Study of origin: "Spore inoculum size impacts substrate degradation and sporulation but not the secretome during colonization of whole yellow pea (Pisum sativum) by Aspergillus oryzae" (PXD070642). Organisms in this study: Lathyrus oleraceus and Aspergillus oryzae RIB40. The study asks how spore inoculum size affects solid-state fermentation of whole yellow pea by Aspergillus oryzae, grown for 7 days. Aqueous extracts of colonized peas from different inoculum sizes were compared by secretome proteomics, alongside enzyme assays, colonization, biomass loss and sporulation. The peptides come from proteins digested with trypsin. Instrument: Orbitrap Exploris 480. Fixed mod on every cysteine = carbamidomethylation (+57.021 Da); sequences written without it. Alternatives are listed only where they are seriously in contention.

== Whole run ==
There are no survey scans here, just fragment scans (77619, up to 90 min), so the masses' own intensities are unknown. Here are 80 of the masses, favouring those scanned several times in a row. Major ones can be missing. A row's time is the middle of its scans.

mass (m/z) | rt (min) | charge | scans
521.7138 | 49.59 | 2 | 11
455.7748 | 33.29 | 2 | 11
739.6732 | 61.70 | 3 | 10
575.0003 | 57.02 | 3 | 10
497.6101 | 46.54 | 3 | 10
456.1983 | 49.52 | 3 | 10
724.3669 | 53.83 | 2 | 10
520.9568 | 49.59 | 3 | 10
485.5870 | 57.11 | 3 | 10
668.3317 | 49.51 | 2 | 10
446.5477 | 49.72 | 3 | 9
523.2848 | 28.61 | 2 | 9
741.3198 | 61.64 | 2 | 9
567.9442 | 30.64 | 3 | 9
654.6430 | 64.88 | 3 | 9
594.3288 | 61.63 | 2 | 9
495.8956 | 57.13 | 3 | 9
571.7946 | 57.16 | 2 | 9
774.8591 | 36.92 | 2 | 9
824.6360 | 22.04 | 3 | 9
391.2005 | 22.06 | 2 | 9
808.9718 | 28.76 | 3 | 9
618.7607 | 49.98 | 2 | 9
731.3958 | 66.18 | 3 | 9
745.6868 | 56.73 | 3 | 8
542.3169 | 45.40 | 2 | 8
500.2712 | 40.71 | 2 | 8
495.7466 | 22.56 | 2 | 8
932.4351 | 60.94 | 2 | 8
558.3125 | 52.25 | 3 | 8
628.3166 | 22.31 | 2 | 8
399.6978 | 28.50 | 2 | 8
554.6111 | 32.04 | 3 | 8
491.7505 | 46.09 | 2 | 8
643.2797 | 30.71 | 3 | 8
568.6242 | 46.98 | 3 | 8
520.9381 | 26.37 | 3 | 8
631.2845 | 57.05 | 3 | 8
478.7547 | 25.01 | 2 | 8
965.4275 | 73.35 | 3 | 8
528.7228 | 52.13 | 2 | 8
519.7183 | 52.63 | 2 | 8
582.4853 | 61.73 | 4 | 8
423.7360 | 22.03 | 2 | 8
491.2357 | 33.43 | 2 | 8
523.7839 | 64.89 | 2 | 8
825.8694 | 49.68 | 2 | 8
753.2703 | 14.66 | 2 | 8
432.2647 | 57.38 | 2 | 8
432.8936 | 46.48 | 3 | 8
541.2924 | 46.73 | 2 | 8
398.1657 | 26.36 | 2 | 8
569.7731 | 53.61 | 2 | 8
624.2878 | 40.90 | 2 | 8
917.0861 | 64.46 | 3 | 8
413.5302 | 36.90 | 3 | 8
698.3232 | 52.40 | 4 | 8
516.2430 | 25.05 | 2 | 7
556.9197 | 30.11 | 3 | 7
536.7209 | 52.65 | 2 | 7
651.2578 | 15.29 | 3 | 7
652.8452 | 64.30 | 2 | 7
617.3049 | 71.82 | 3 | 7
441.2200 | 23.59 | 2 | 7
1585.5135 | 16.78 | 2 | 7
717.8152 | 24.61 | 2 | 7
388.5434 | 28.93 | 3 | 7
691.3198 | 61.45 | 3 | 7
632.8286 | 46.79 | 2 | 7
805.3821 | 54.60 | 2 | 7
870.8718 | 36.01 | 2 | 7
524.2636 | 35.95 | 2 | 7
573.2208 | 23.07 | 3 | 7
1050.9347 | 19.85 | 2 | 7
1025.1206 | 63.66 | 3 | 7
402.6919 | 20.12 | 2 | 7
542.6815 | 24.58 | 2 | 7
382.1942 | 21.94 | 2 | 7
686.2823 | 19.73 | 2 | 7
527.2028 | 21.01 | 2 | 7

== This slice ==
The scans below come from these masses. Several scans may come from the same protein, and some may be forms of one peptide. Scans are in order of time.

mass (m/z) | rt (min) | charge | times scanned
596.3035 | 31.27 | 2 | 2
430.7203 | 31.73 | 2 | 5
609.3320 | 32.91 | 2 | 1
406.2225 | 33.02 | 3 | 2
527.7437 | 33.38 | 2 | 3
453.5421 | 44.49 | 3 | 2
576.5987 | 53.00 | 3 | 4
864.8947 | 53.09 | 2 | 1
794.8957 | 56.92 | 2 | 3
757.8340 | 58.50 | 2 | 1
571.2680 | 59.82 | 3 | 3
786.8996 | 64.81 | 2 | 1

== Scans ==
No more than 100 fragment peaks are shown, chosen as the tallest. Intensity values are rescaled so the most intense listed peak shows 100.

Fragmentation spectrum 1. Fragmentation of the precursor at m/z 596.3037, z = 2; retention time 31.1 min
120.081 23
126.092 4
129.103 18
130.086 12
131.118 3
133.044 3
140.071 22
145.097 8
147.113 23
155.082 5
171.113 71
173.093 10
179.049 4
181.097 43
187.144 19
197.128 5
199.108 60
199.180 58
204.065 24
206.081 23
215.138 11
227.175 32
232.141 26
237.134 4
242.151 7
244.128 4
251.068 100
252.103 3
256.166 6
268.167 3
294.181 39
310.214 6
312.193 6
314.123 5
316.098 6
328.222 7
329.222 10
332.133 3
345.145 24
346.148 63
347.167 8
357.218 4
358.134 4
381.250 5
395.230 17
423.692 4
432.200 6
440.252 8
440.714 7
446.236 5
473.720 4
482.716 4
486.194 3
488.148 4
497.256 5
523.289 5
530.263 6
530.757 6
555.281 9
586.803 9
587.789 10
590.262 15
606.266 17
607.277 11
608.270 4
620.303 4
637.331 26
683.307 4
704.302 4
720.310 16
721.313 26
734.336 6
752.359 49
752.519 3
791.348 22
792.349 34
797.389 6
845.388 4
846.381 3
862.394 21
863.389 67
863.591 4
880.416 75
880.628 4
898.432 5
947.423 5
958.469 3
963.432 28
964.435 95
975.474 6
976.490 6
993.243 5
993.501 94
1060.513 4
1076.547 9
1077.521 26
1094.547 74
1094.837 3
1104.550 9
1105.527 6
Peaks accounted for: y1 (147.11) | y2 (294.18) | y3 (395.23) | y4 (523.29) | y5 (637.33) | y6 (752.36) | y7 (880.42) | y7(2+) (440.71) | y8 (993.50) | y8(2+) (497.26) | y9 (1094.55) | b2 (199.11) | b3 (312.19) | b4 (440.25) | b5 (555.28) | b7 (797.39) | b8 (898.43) | y1-H2O (129.10) | y1-NH3 (130.09) | y5-NH3 (620.30) | y7-NH3 (863.39) | y7-NH3(2+) (432.20) | y8-NH3 (976.49) | y9-H2O (1076.55) | y9-NH3 (1077.52) | b2-H2O (181.10) | a2 (171.11) | precursor-NH3(2+) (587.79) | int(TL-CO) (187.14) | int(TL-H2O) (197.13) | int(TL) (215.14) | int(LQ) (242.15) | int(QDN) (358.13) | int(QDNQ) (486.19) | F immonium (120.08)
Candidate: PTLQDNQTFK - 99%
Protein: 5-methyltetrahydropteroyltriglutamate--homocysteine S-methyltransferase (AO090023000837, Q2UGH7)

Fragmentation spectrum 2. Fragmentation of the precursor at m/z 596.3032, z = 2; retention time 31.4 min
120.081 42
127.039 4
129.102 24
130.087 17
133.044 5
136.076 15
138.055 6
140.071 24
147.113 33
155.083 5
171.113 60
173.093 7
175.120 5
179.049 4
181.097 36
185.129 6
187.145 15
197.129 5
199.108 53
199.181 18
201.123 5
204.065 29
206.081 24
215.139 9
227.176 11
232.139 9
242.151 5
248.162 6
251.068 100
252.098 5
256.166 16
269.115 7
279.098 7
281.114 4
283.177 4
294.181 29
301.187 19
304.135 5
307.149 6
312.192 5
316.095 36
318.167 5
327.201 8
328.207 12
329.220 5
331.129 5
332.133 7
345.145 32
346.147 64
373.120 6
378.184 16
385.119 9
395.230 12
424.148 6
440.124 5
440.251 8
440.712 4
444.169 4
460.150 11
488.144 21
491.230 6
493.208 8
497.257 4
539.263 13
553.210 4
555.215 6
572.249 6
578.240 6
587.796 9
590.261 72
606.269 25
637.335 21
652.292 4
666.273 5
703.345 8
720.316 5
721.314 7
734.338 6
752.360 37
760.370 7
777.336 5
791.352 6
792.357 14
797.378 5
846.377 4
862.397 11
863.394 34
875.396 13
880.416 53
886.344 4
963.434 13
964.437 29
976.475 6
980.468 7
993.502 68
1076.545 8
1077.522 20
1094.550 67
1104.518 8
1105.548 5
The same precursor as scan 1 and at about the same time. Shared peaks include that scan's y3, y5, y6, y7, y7(2+), y8, y8(2+) and y9.
Peaks accounted for: y1 (147.11) | y2 (294.18) | y3 (395.23) | y5 (637.34) | y6 (752.36) | y7 (880.42) | y7(2+) (440.71) | y8 (993.50) | y8(2+) (497.26) | y9 (1094.55) | b2 (199.11) | b3 (312.19) | b4 (440.25) | b7 (797.38) | y1-H2O (129.10) | y1-NH3 (130.09) | y7-NH3 (863.39) | y8-NH3 (976.48) | y9-H2O (1076.55) | y9-NH3 (1077.52) | y9-NH3(2+) (539.26) | b2-H2O (181.10) | b6-NH3 (652.29) | a2 (171.11) | precursor-NH3(2+) (587.80) | int(TL-CO) (187.15) | int(TL-H2O) (197.13) | int(TL) (215.14) | int(LQ) (242.15) | F immonium (120.08)
Candidate: PTLQDNQTFK - 99%
Protein: 5-methyltetrahydropteroyltriglutamate--homocysteine S-methyltransferase (AO090023000837, Q2UGH7)

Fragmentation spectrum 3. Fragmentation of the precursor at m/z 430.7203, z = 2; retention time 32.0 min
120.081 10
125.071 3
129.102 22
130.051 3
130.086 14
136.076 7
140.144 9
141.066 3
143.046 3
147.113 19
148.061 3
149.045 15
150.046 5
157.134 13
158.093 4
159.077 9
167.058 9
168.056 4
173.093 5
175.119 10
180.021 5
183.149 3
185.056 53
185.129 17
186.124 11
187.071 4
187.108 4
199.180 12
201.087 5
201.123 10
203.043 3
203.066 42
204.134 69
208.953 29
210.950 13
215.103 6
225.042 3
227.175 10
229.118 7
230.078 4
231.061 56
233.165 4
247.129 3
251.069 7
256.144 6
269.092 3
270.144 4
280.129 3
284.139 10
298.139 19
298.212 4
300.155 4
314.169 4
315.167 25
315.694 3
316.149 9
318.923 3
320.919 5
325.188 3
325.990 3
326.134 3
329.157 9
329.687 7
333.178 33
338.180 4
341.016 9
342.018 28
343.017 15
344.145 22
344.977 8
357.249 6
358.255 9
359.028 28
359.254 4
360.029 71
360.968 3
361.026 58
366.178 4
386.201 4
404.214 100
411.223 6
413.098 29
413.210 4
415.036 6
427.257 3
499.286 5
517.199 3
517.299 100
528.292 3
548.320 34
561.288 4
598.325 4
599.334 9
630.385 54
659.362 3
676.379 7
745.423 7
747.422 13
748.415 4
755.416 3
Peaks accounted for: y1 (147.11) | y2 (204.13) | y3 (333.18) | y4 (404.21) | y5 (517.30) | y6 (630.39) | y6(2+) (315.69) | b2 (231.06) | b3 (344.15) | y1-H2O (129.10) | y1-NH3 (130.09) | y2-H2O (186.12) | y2-NH3 (187.11) | y3-H2O (315.17) | y4-H2O (386.20) | y5-H2O (499.29) | b3-H2O (326.13) | a2 (203.07) | a3 (316.15) | int(LA-CO) (157.13) | int(EG-CO) (159.08) | int(AE-CO) (173.09) | int(LA) (185.13) | int(EG) (187.07) | int(LL-CO) (199.18) | int(AE) (201.09) | int(DL-CO) (201.12) | int(LL) (227.18) | int(DL) (229.12) | int(LLA) (298.21) | int(LAE) (314.17) | int(LLAE) (427.26)
Candidate: DDLLAEGK - 99%
Protein: 5-methyltetrahydropteroyltriglutamate--homocysteine S-methyltransferase (AO090023000837, Q2UGH7)

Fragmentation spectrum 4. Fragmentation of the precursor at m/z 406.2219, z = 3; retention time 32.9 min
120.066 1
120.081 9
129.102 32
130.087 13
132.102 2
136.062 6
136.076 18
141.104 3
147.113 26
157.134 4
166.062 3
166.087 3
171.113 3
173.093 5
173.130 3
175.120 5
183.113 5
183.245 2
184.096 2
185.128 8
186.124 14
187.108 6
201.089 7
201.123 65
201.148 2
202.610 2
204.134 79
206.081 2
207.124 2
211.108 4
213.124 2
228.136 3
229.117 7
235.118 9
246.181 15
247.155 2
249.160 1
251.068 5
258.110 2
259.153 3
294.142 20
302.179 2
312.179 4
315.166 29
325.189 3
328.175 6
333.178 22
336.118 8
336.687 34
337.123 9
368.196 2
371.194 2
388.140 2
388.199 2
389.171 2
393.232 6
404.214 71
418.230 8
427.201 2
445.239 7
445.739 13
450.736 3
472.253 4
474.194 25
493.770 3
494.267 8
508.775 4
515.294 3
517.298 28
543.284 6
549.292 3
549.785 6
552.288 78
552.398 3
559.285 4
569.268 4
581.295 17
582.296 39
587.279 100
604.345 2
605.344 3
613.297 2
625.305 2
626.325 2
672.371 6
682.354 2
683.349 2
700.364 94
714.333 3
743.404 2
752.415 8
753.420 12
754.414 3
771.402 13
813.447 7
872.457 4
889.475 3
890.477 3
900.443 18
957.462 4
Relative to scan 3, the neutral mass is about 356.22 Da heavier. Shared peaks include that scan's y1, y2, y3, y4 and y5. Shifted by that mass: scan 3's b2 to 587.28 (b5 here), b3 to 700.36 (b6 here).
Peaks accounted for: y1 (147.11) | y2 (204.13) | y3 (333.18) | y4 (404.21) | y4(2+) (202.61) | y5 (517.30) | y5(2+) (259.15) | y9(2+) (508.78) | y10(2+) (552.29) | b2 (201.12) | b4 (472.25) | b5 (587.28) | b5(2+) (294.14) | b6 (700.36) | b7 (813.45) | y1-H2O (129.10) | y1-NH3 (130.09) | y2-H2O (186.12) | y2-NH3 (187.11) | y3-H2O (315.17) | y10-H2O(2+) (543.28) | b2-H2O (183.11) | b5-H2O (569.27) | b6-H2O (682.35) | a2 (173.13) | a5 (559.29) | a6 (672.37) | int(LA-CO) (157.13) | int(LA) (185.13) | int(DL) (229.12) | int(AEG) (258.11) | int(LAEG) (371.19) | int(SRDD) (474.19)
Candidate: ISRDDLLAEGK - 99%
Protein: 5-methyltetrahydropteroyltriglutamate--homocysteine S-methyltransferase (AO090023000837, Q2UGH7)

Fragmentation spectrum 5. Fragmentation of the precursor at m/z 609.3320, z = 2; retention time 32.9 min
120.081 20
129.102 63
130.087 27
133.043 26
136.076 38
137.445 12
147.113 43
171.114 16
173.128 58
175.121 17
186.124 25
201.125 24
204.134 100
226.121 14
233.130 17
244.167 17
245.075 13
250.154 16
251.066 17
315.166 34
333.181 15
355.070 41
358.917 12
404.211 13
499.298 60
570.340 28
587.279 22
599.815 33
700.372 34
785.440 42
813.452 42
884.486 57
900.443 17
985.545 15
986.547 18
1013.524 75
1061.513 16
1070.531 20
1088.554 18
Peaks accounted for: y1 (147.11) | y2 (204.13) | y3 (333.18) | y4 (404.21) | b2 (201.13) | b5 (587.28) | b6 (700.37) | b7 (813.45) | b8 (884.49) | b9 (1013.52) | b10 (1070.53) | y1-H2O (129.10) | y1-NH3 (130.09) | y2-H2O (186.12) | y3-H2O (315.17) | a2 (173.13) | precursor-H2O(2+) (599.82)
Candidate: ISRDDLLAEGK at M+1 - 99%
Protein: 5-methyltetrahydropteroyltriglutamate--homocysteine S-methyltransferase (AO090023000837, Q2UGH7)

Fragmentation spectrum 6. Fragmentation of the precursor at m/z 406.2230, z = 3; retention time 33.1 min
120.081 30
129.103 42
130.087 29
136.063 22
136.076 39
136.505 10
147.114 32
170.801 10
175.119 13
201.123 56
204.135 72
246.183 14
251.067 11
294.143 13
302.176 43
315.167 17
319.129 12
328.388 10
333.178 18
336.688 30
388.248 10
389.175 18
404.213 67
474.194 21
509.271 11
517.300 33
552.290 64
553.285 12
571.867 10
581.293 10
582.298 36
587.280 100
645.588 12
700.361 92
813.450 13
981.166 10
Same precursor as scan 4 and at about the same time. The peaks in common include that scan's b6, b7, y1, y2, y3, y4, y5 and y10(2+).
Peaks accounted for: y1 (147.11) | y2 (204.14) | y3 (333.18) | y4 (404.21) | y5 (517.30) | y10(2+) (552.29) | b2 (201.12) | b5 (587.28) | b5(2+) (294.14) | b6 (700.36) | b7 (813.45) | y1-H2O (129.10) | y1-NH3 (130.09) | y3-H2O (315.17) | int(SRDD) (474.19)
Candidate: ISRDDLLAEGK - 99%
Protein: 5-methyltetrahydropteroyltriglutamate--homocysteine S-methyltransferase (AO090023000837, Q2UGH7)

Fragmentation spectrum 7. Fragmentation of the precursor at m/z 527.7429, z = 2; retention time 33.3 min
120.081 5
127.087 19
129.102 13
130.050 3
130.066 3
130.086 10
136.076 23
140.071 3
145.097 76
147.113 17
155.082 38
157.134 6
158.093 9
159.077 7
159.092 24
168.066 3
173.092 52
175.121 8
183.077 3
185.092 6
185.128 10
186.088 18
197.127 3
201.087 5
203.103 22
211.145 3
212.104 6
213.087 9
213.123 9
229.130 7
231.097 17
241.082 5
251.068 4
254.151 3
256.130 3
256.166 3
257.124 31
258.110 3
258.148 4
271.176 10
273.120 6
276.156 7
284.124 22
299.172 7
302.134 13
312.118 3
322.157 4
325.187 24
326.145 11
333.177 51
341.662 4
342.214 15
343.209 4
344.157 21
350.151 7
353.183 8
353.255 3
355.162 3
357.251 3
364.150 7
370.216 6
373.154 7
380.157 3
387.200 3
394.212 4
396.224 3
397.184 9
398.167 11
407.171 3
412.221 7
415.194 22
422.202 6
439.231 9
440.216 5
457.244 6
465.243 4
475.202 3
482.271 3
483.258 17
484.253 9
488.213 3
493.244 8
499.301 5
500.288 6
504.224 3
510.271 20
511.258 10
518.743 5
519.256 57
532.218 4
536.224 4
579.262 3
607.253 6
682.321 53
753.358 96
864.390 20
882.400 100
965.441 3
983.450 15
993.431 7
Peaks accounted for: y1 (147.11) | y2 (276.16) | y3 (333.18) | y4 (519.26) | y5 (682.32) | y5(2+) (341.66) | y6 (753.36) | y7 (882.40) | y8 (983.45) | b2 (173.09) | b3 (302.13) | y1-H2O (129.10) | y1-NH3 (130.09) | y2-H2O (258.15) | y7-H2O (864.39) | y8-H2O (965.44) | b2-H2O (155.08) | b3-H2O (284.12) | b4-H2O (355.16) | a2 (145.10) | precursor-H2O(2+) (518.74) | int(EA-H2O) (183.08) | int(EA) (201.09) | int(TE-CO) (203.10) | int(TE-H2O) (213.09) | int(TE) (231.10) | int(YW-CO) (322.16) | int(YW) (350.15) | int(EAY) (364.15) | int(WGE) (373.15) | int(YWG) (407.17) | Y immonium (136.08) | W immonium (159.09)
Candidate: ATEAYWGEK - 99%
Protein: 5-methyltetrahydropteroyltriglutamate--homocysteine S-methyltransferase (AO090023000837, Q2UGH7)

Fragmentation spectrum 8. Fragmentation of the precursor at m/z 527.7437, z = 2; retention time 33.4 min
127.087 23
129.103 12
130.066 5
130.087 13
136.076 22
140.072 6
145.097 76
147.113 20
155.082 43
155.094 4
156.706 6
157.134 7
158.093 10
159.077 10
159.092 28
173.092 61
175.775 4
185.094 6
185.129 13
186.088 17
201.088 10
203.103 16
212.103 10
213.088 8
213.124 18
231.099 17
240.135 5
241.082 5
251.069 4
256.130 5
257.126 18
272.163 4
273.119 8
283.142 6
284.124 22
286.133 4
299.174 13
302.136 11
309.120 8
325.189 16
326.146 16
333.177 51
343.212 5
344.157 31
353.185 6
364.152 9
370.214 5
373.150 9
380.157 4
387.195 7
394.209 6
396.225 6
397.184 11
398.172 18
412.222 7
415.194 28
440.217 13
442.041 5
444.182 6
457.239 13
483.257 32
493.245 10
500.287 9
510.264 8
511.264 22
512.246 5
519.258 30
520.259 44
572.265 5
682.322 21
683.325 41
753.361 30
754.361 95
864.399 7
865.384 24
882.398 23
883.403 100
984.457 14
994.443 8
Same precursor as scan 7 and at about the same time. Shared peaks include that scan's b2, b3, y1, y3, y4, y5, y6 and y7.
Peaks accounted for: y1 (147.11) | y3 (333.18) | y4 (519.26) | y5 (682.32) | y6 (753.36) | y7 (882.40) | b2 (173.09) | b3 (302.14) | y1-H2O (129.10) | y1-NH3 (130.09) | y7-H2O (864.40) | y7-NH3 (865.38) | b2-H2O (155.08) | b3-H2O (284.12) | a2 (145.10) | int(EAY) (364.15) | int(WGE) (373.15) | Y immonium (136.08) | W immonium (159.09)
Candidate: ATEAYWGEK - 99%
Protein: 5-methyltetrahydropteroyltriglutamate--homocysteine S-methyltransferase (AO090023000837, Q2UGH7)

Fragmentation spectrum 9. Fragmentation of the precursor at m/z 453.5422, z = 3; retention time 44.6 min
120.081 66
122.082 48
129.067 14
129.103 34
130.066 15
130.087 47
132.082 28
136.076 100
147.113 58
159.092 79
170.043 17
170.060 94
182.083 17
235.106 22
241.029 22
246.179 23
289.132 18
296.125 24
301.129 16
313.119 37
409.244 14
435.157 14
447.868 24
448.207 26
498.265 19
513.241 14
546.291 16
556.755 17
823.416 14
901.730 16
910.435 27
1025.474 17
Peaks accounted for: y1 (147.11) | y2 (246.18) | y3 (409.24) | y6 (823.42) | y7 (910.44) | y8 (1025.47) | y8(2+) (513.24) | y1-H2O (129.10) | y1-NH3 (130.09) | precursor-NH3(3+) (447.87) | int(YH) (301.13) | F immonium (120.08) | Y immonium (136.08) | W immonium (159.09) | precursor-NH3(3+) iso1 (448.21)
Candidate: WFDSNYHYVK - 99%
Protein: 5-methyltetrahydropteroyltriglutamate--homocysteine S-methyltransferase (AO090023000837, Q2UGH7)

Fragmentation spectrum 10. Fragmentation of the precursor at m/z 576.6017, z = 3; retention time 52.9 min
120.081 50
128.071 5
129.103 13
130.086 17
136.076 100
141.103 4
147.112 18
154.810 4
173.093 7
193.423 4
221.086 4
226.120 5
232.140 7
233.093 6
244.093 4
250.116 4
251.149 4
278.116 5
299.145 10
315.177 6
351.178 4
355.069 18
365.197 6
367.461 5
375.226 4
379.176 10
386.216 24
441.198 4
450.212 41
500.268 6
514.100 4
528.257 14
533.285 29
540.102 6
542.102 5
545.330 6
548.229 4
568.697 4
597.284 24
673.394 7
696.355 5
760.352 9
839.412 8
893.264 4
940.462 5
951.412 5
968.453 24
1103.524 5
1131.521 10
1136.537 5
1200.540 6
Peaks accounted for: y2 (232.14) | y3 (379.18) | y4 (450.21) | y5 (597.28) | y5(2+) (299.15) | y6 (760.35) | y10 (1200.54) | b2 (278.12) | b4 (528.26) | b7 (839.41) | b8 (968.45) | b9 (1131.52) | y3-CH4SO (315.18) | y4-CH4SO (386.22) | y5-CH4SO (533.29) | y10-CH4SO (1136.54) | b8-NH3 (951.41) | a2 (250.12) | a4 (500.27) | a8 (940.46) | a9 (1103.52) | int(LH) (251.15) | int(NLH) (365.20) | int(PVDE) (441.20) | F immonium (120.08) | Y immonium (136.08)
Candidate: YNLHPVDEYFAM[Oxidation]GR - 99%
Protein: 5-methyltetrahydropteroyltriglutamate--homocysteine S-methyltransferase (AO090023000837, Q2UGH7)

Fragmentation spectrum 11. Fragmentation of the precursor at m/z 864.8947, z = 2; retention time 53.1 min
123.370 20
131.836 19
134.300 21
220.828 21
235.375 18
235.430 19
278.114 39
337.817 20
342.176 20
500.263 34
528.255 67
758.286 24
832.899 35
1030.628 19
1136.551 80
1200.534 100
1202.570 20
Peaks accounted for: y10 (1200.53) | b2 (278.11) | b4 (528.26) | a4 (500.26)
Candidate: YNLHPVDEYFAM[Oxidation]GR at M+1 - 60%
Protein: 5-methyltetrahydropteroyltriglutamate--homocysteine S-methyltransferase (AO090023000837, Q2UGH7), if the peptide is right

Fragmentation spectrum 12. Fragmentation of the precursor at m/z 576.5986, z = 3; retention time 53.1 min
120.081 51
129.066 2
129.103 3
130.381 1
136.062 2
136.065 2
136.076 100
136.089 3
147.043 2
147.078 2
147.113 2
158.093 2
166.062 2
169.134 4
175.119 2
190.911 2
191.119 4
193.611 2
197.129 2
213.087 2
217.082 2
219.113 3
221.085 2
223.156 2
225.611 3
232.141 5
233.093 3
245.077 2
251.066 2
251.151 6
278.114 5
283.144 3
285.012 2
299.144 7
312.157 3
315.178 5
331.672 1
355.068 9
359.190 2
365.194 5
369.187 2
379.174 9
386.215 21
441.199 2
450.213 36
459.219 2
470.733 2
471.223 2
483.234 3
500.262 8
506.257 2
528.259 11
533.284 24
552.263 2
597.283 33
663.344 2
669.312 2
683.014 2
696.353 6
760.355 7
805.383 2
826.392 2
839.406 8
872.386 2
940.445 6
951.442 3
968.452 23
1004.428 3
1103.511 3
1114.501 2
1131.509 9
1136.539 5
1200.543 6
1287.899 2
Same precursor as scan 10 and at about the same time. The peaks in common include that scan's b9, y2, y3, y4, y5, y5(2+), y6 and y10.
Peaks accounted for: y1 (175.12) | y2 (232.14) | y3 (379.17) | y4 (450.21) | y4(2+) (225.61) | y5 (597.28) | y5(2+) (299.14) | y6 (760.36) | y8 (1004.43) | y10 (1200.54) | y11(2+) (669.31) | b2 (278.11) | b4 (528.26) | b7 (839.41) | b8 (968.45) | b9 (1131.51) | y1-NH3 (158.09) | y3-CH4SO (315.18) | y4-CH4SO (386.22) | y4-CH4SO(2+) (193.61) | y5-CH4SO (533.28) | y6-CH4SO (696.35) | y10-CH4SO (1136.54) | b9-NH3 (1114.50) | a4 (500.26) | int(PV-CO) (169.13) | int(FA-CO) (191.12) | int(PV) (197.13) | int(DE-CO) (217.08) | int(FA) (219.11) | int(LH-CO) (223.16) | int(DE) (245.08) | int(LH) (251.15) | int(PVD) (312.16) | int(NLH) (365.19) | int(PVDE) (441.20) | F immonium (120.08) | Y immonium (136.08)
Candidate: YNLHPVDEYFAM[Oxidation]GR - 99%
Protein: 5-methyltetrahydropteroyltriglutamate--homocysteine S-methyltransferase (AO090023000837, Q2UGH7)

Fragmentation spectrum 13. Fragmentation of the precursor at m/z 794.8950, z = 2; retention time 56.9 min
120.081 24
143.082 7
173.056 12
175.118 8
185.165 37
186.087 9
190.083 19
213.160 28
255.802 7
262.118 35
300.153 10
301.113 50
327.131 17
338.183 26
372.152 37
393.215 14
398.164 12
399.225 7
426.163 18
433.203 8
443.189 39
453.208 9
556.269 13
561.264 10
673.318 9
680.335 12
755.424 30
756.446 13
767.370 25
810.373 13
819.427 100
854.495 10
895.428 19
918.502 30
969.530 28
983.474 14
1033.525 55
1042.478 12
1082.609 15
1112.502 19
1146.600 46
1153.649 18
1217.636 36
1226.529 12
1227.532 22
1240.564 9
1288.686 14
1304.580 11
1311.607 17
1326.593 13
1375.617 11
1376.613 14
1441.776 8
Peaks accounted for: y3 (393.22) | y7 (819.43) | y8 (918.50) | y9 (1033.53) | y10 (1146.60) | y11 (1217.64) | y12 (1288.69) | b2 (173.06) | b3 (301.11) | b4 (372.15) | b5 (443.19) | b6 (556.27) | y8-CH4SO (854.50) | y9-CH4SO (969.53) | y10-CH4SO (1082.61) | y11-CH4SO (1153.65) | b5-NH3 (426.16) | b13-NH3 (1326.59) | int(AA) (143.08) | int(GQ) (186.09) | int(AID) (300.15) | int(PSLEM[Oxidation]V) (673.32)
Candidate: DGQAAIDVPSLEM[Oxidation]VK - 99%
Protein: 5-methyltetrahydropteroyltriglutamate--homocysteine S-methyltransferase (AO090023000837, Q2UGH7)
Probably co-isolated: VLADFM[Oxidation]QSVQDYR, charge 2, m/z 794.38; its peaks: y1 (175.12) | b2 (213.16) | y2 (338.18) | b4 (399.23) | y3 (453.21) | y5 (680.34) | y6 (767.37) | y7 (895.43)

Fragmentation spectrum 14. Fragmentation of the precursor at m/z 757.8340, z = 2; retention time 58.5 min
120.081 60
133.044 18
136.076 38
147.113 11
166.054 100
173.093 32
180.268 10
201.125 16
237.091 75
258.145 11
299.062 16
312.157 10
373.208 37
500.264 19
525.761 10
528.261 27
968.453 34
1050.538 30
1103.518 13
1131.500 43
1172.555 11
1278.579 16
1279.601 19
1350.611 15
Relative to scan 12, this peptide measures about 213.12 Da lighter. The peaks in common include scan 12's b4, b8 and b9. Moved by the same mass: that scan's y3 to 166.05 (y1 here), y4 to 237.09 (y2 here).
Peaks accounted for: y1 (166.05) | y2 (237.09) | b4 (528.26) | b8 (968.45) | b9 (1131.50) | b10 (1278.58) | y2-CH4SO (173.09) | a4 (500.26) | a9 (1103.52) | int(PVD) (312.16) | F immonium (120.08) | Y immonium (136.08)
Candidate: YNLHPVDEYFAM[Oxidation] - 90%
Protein: 5-methyltetrahydropteroyltriglutamate--homocysteine S-methyltransferase (AO090023000837, Q2UGH7)

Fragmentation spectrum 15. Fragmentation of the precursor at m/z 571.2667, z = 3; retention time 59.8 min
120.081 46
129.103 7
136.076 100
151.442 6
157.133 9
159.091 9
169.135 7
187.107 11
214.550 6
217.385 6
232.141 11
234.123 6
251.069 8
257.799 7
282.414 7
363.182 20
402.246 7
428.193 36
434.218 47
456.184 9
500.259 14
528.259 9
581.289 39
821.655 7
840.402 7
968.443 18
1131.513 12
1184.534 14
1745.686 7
Relative to scan 12, this peptide measures about 16.00 Da lighter. The peaks in common include that scan's b4, b8, b9 and y2. Moved by the same mass: scan 12's y3 to 363.18, y4 to 434.22, y5 to 581.29, y10 to 1184.53.
Peaks accounted for: y2 (232.14) | y3 (363.18) | y4 (434.22) | y5 (581.29) | y10 (1184.53) | b4 (528.26) | b8 (968.44) | b9 (1131.51) | y7-H2O(2+) (428.19) | a4 (500.26) | F immonium (120.08) | Y immonium (136.08)
Candidate: YNLHPVDEYFAMGR - 90%
Protein: 5-methyltetrahydropteroyltriglutamate--homocysteine S-methyltransferase (AO090023000837, Q2UGH7)

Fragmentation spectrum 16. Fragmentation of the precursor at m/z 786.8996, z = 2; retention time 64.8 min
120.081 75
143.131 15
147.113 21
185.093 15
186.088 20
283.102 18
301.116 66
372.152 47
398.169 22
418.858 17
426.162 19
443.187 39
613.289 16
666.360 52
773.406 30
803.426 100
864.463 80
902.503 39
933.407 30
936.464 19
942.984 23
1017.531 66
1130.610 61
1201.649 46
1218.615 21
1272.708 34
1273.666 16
Against scan 13, this peptide measures about 15.99 Da lighter. The peaks in common include scan 13's b3, b4 and b5. Moved by the same mass: scan 13's y7 to 803.43, y8 to 902.50, y9 to 1017.53, y10 to 1130.61, y11 to 1201.65.
Peaks accounted for: y1 (147.11) | y7 (803.43) | y8 (902.50) | y9 (1017.53) | y10 (1130.61) | y11 (1201.65) | y12 (1272.71) | b3 (301.12) | b4 (372.15) | b5 (443.19) | b3-H2O (283.10) | b5-NH3 (426.16) | int(PS) (185.09) | int(GQ) (186.09)
Candidate: DGQAAIDVPSLEMVK - 99%
Protein: 5-methyltetrahydropteroyltriglutamate--homocysteine S-methyltransferase (AO090023000837, Q2UGH7)

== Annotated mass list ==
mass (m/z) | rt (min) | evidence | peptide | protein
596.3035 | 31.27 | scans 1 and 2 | PTLQDNQTFK | 5-methyltetrahydropteroyltriglutamate--homocysteine S-methyltransferase (Q2UGH7)
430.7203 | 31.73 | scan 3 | DDLLAEGK | 5-methyltetrahydropteroyltriglutamate--homocysteine S-methyltransferase (Q2UGH7)
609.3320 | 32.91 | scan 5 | ISRDDLLAEGK at M+1 | 5-methyltetrahydropteroyltriglutamate--homocysteine S-methyltransferase (Q2UGH7)
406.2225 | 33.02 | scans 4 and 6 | ISRDDLLAEGK | 5-methyltetrahydropteroyltriglutamate--homocysteine S-methyltransferase (Q2UGH7)
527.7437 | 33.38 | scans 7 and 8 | ATEAYWGEK | 5-methyltetrahydropteroyltriglutamate--homocysteine S-methyltransferase (Q2UGH7)
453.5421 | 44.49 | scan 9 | WFDSNYHYVK | 5-methyltetrahydropteroyltriglutamate--homocysteine S-methyltransferase (Q2UGH7)
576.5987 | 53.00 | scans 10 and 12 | YNLHPVDEYFAM[Oxidation]GR | 5-methyltetrahydropteroyltriglutamate--homocysteine S-methyltransferase (Q2UGH7)
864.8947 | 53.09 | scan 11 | YNLHPVDEYFAM[Oxidation]GR at M+1 (uncertain) | 5-methyltetrahydropteroyltriglutamate--homocysteine S-methyltransferase (Q2UGH7), if the peptide is right
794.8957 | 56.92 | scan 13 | DGQAAIDVPSLEM[Oxidation]VK | 5-methyltetrahydropteroyltriglutamate--homocysteine S-methyltransferase (Q2UGH7)
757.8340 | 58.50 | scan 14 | YNLHPVDEYFAM[Oxidation] | 5-methyltetrahydropteroyltriglutamate--homocysteine S-methyltransferase (Q2UGH7)
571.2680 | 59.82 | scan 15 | YNLHPVDEYFAMGR | 5-methyltetrahydropteroyltriglutamate--homocysteine S-methyltransferase (Q2UGH7)
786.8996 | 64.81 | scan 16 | DGQAAIDVPSLEMVK | 5-methyltetrahydropteroyltriglutamate--homocysteine S-methyltransferase (Q2UGH7)

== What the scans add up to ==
- Scans 1, 2, 3, 4, 5, 6, 7, 8, 9, 10, 12, 13, 14, 15 and 16: 8 peptides of 5-methyltetrahydropteroyltriglutamate--homocysteine S-methyltransferase (AO090023000837, Q2UGH7). These scans cover residues 21-40, 86-99 and 107-141 of its 774 residues. Scan 11 may belong here too.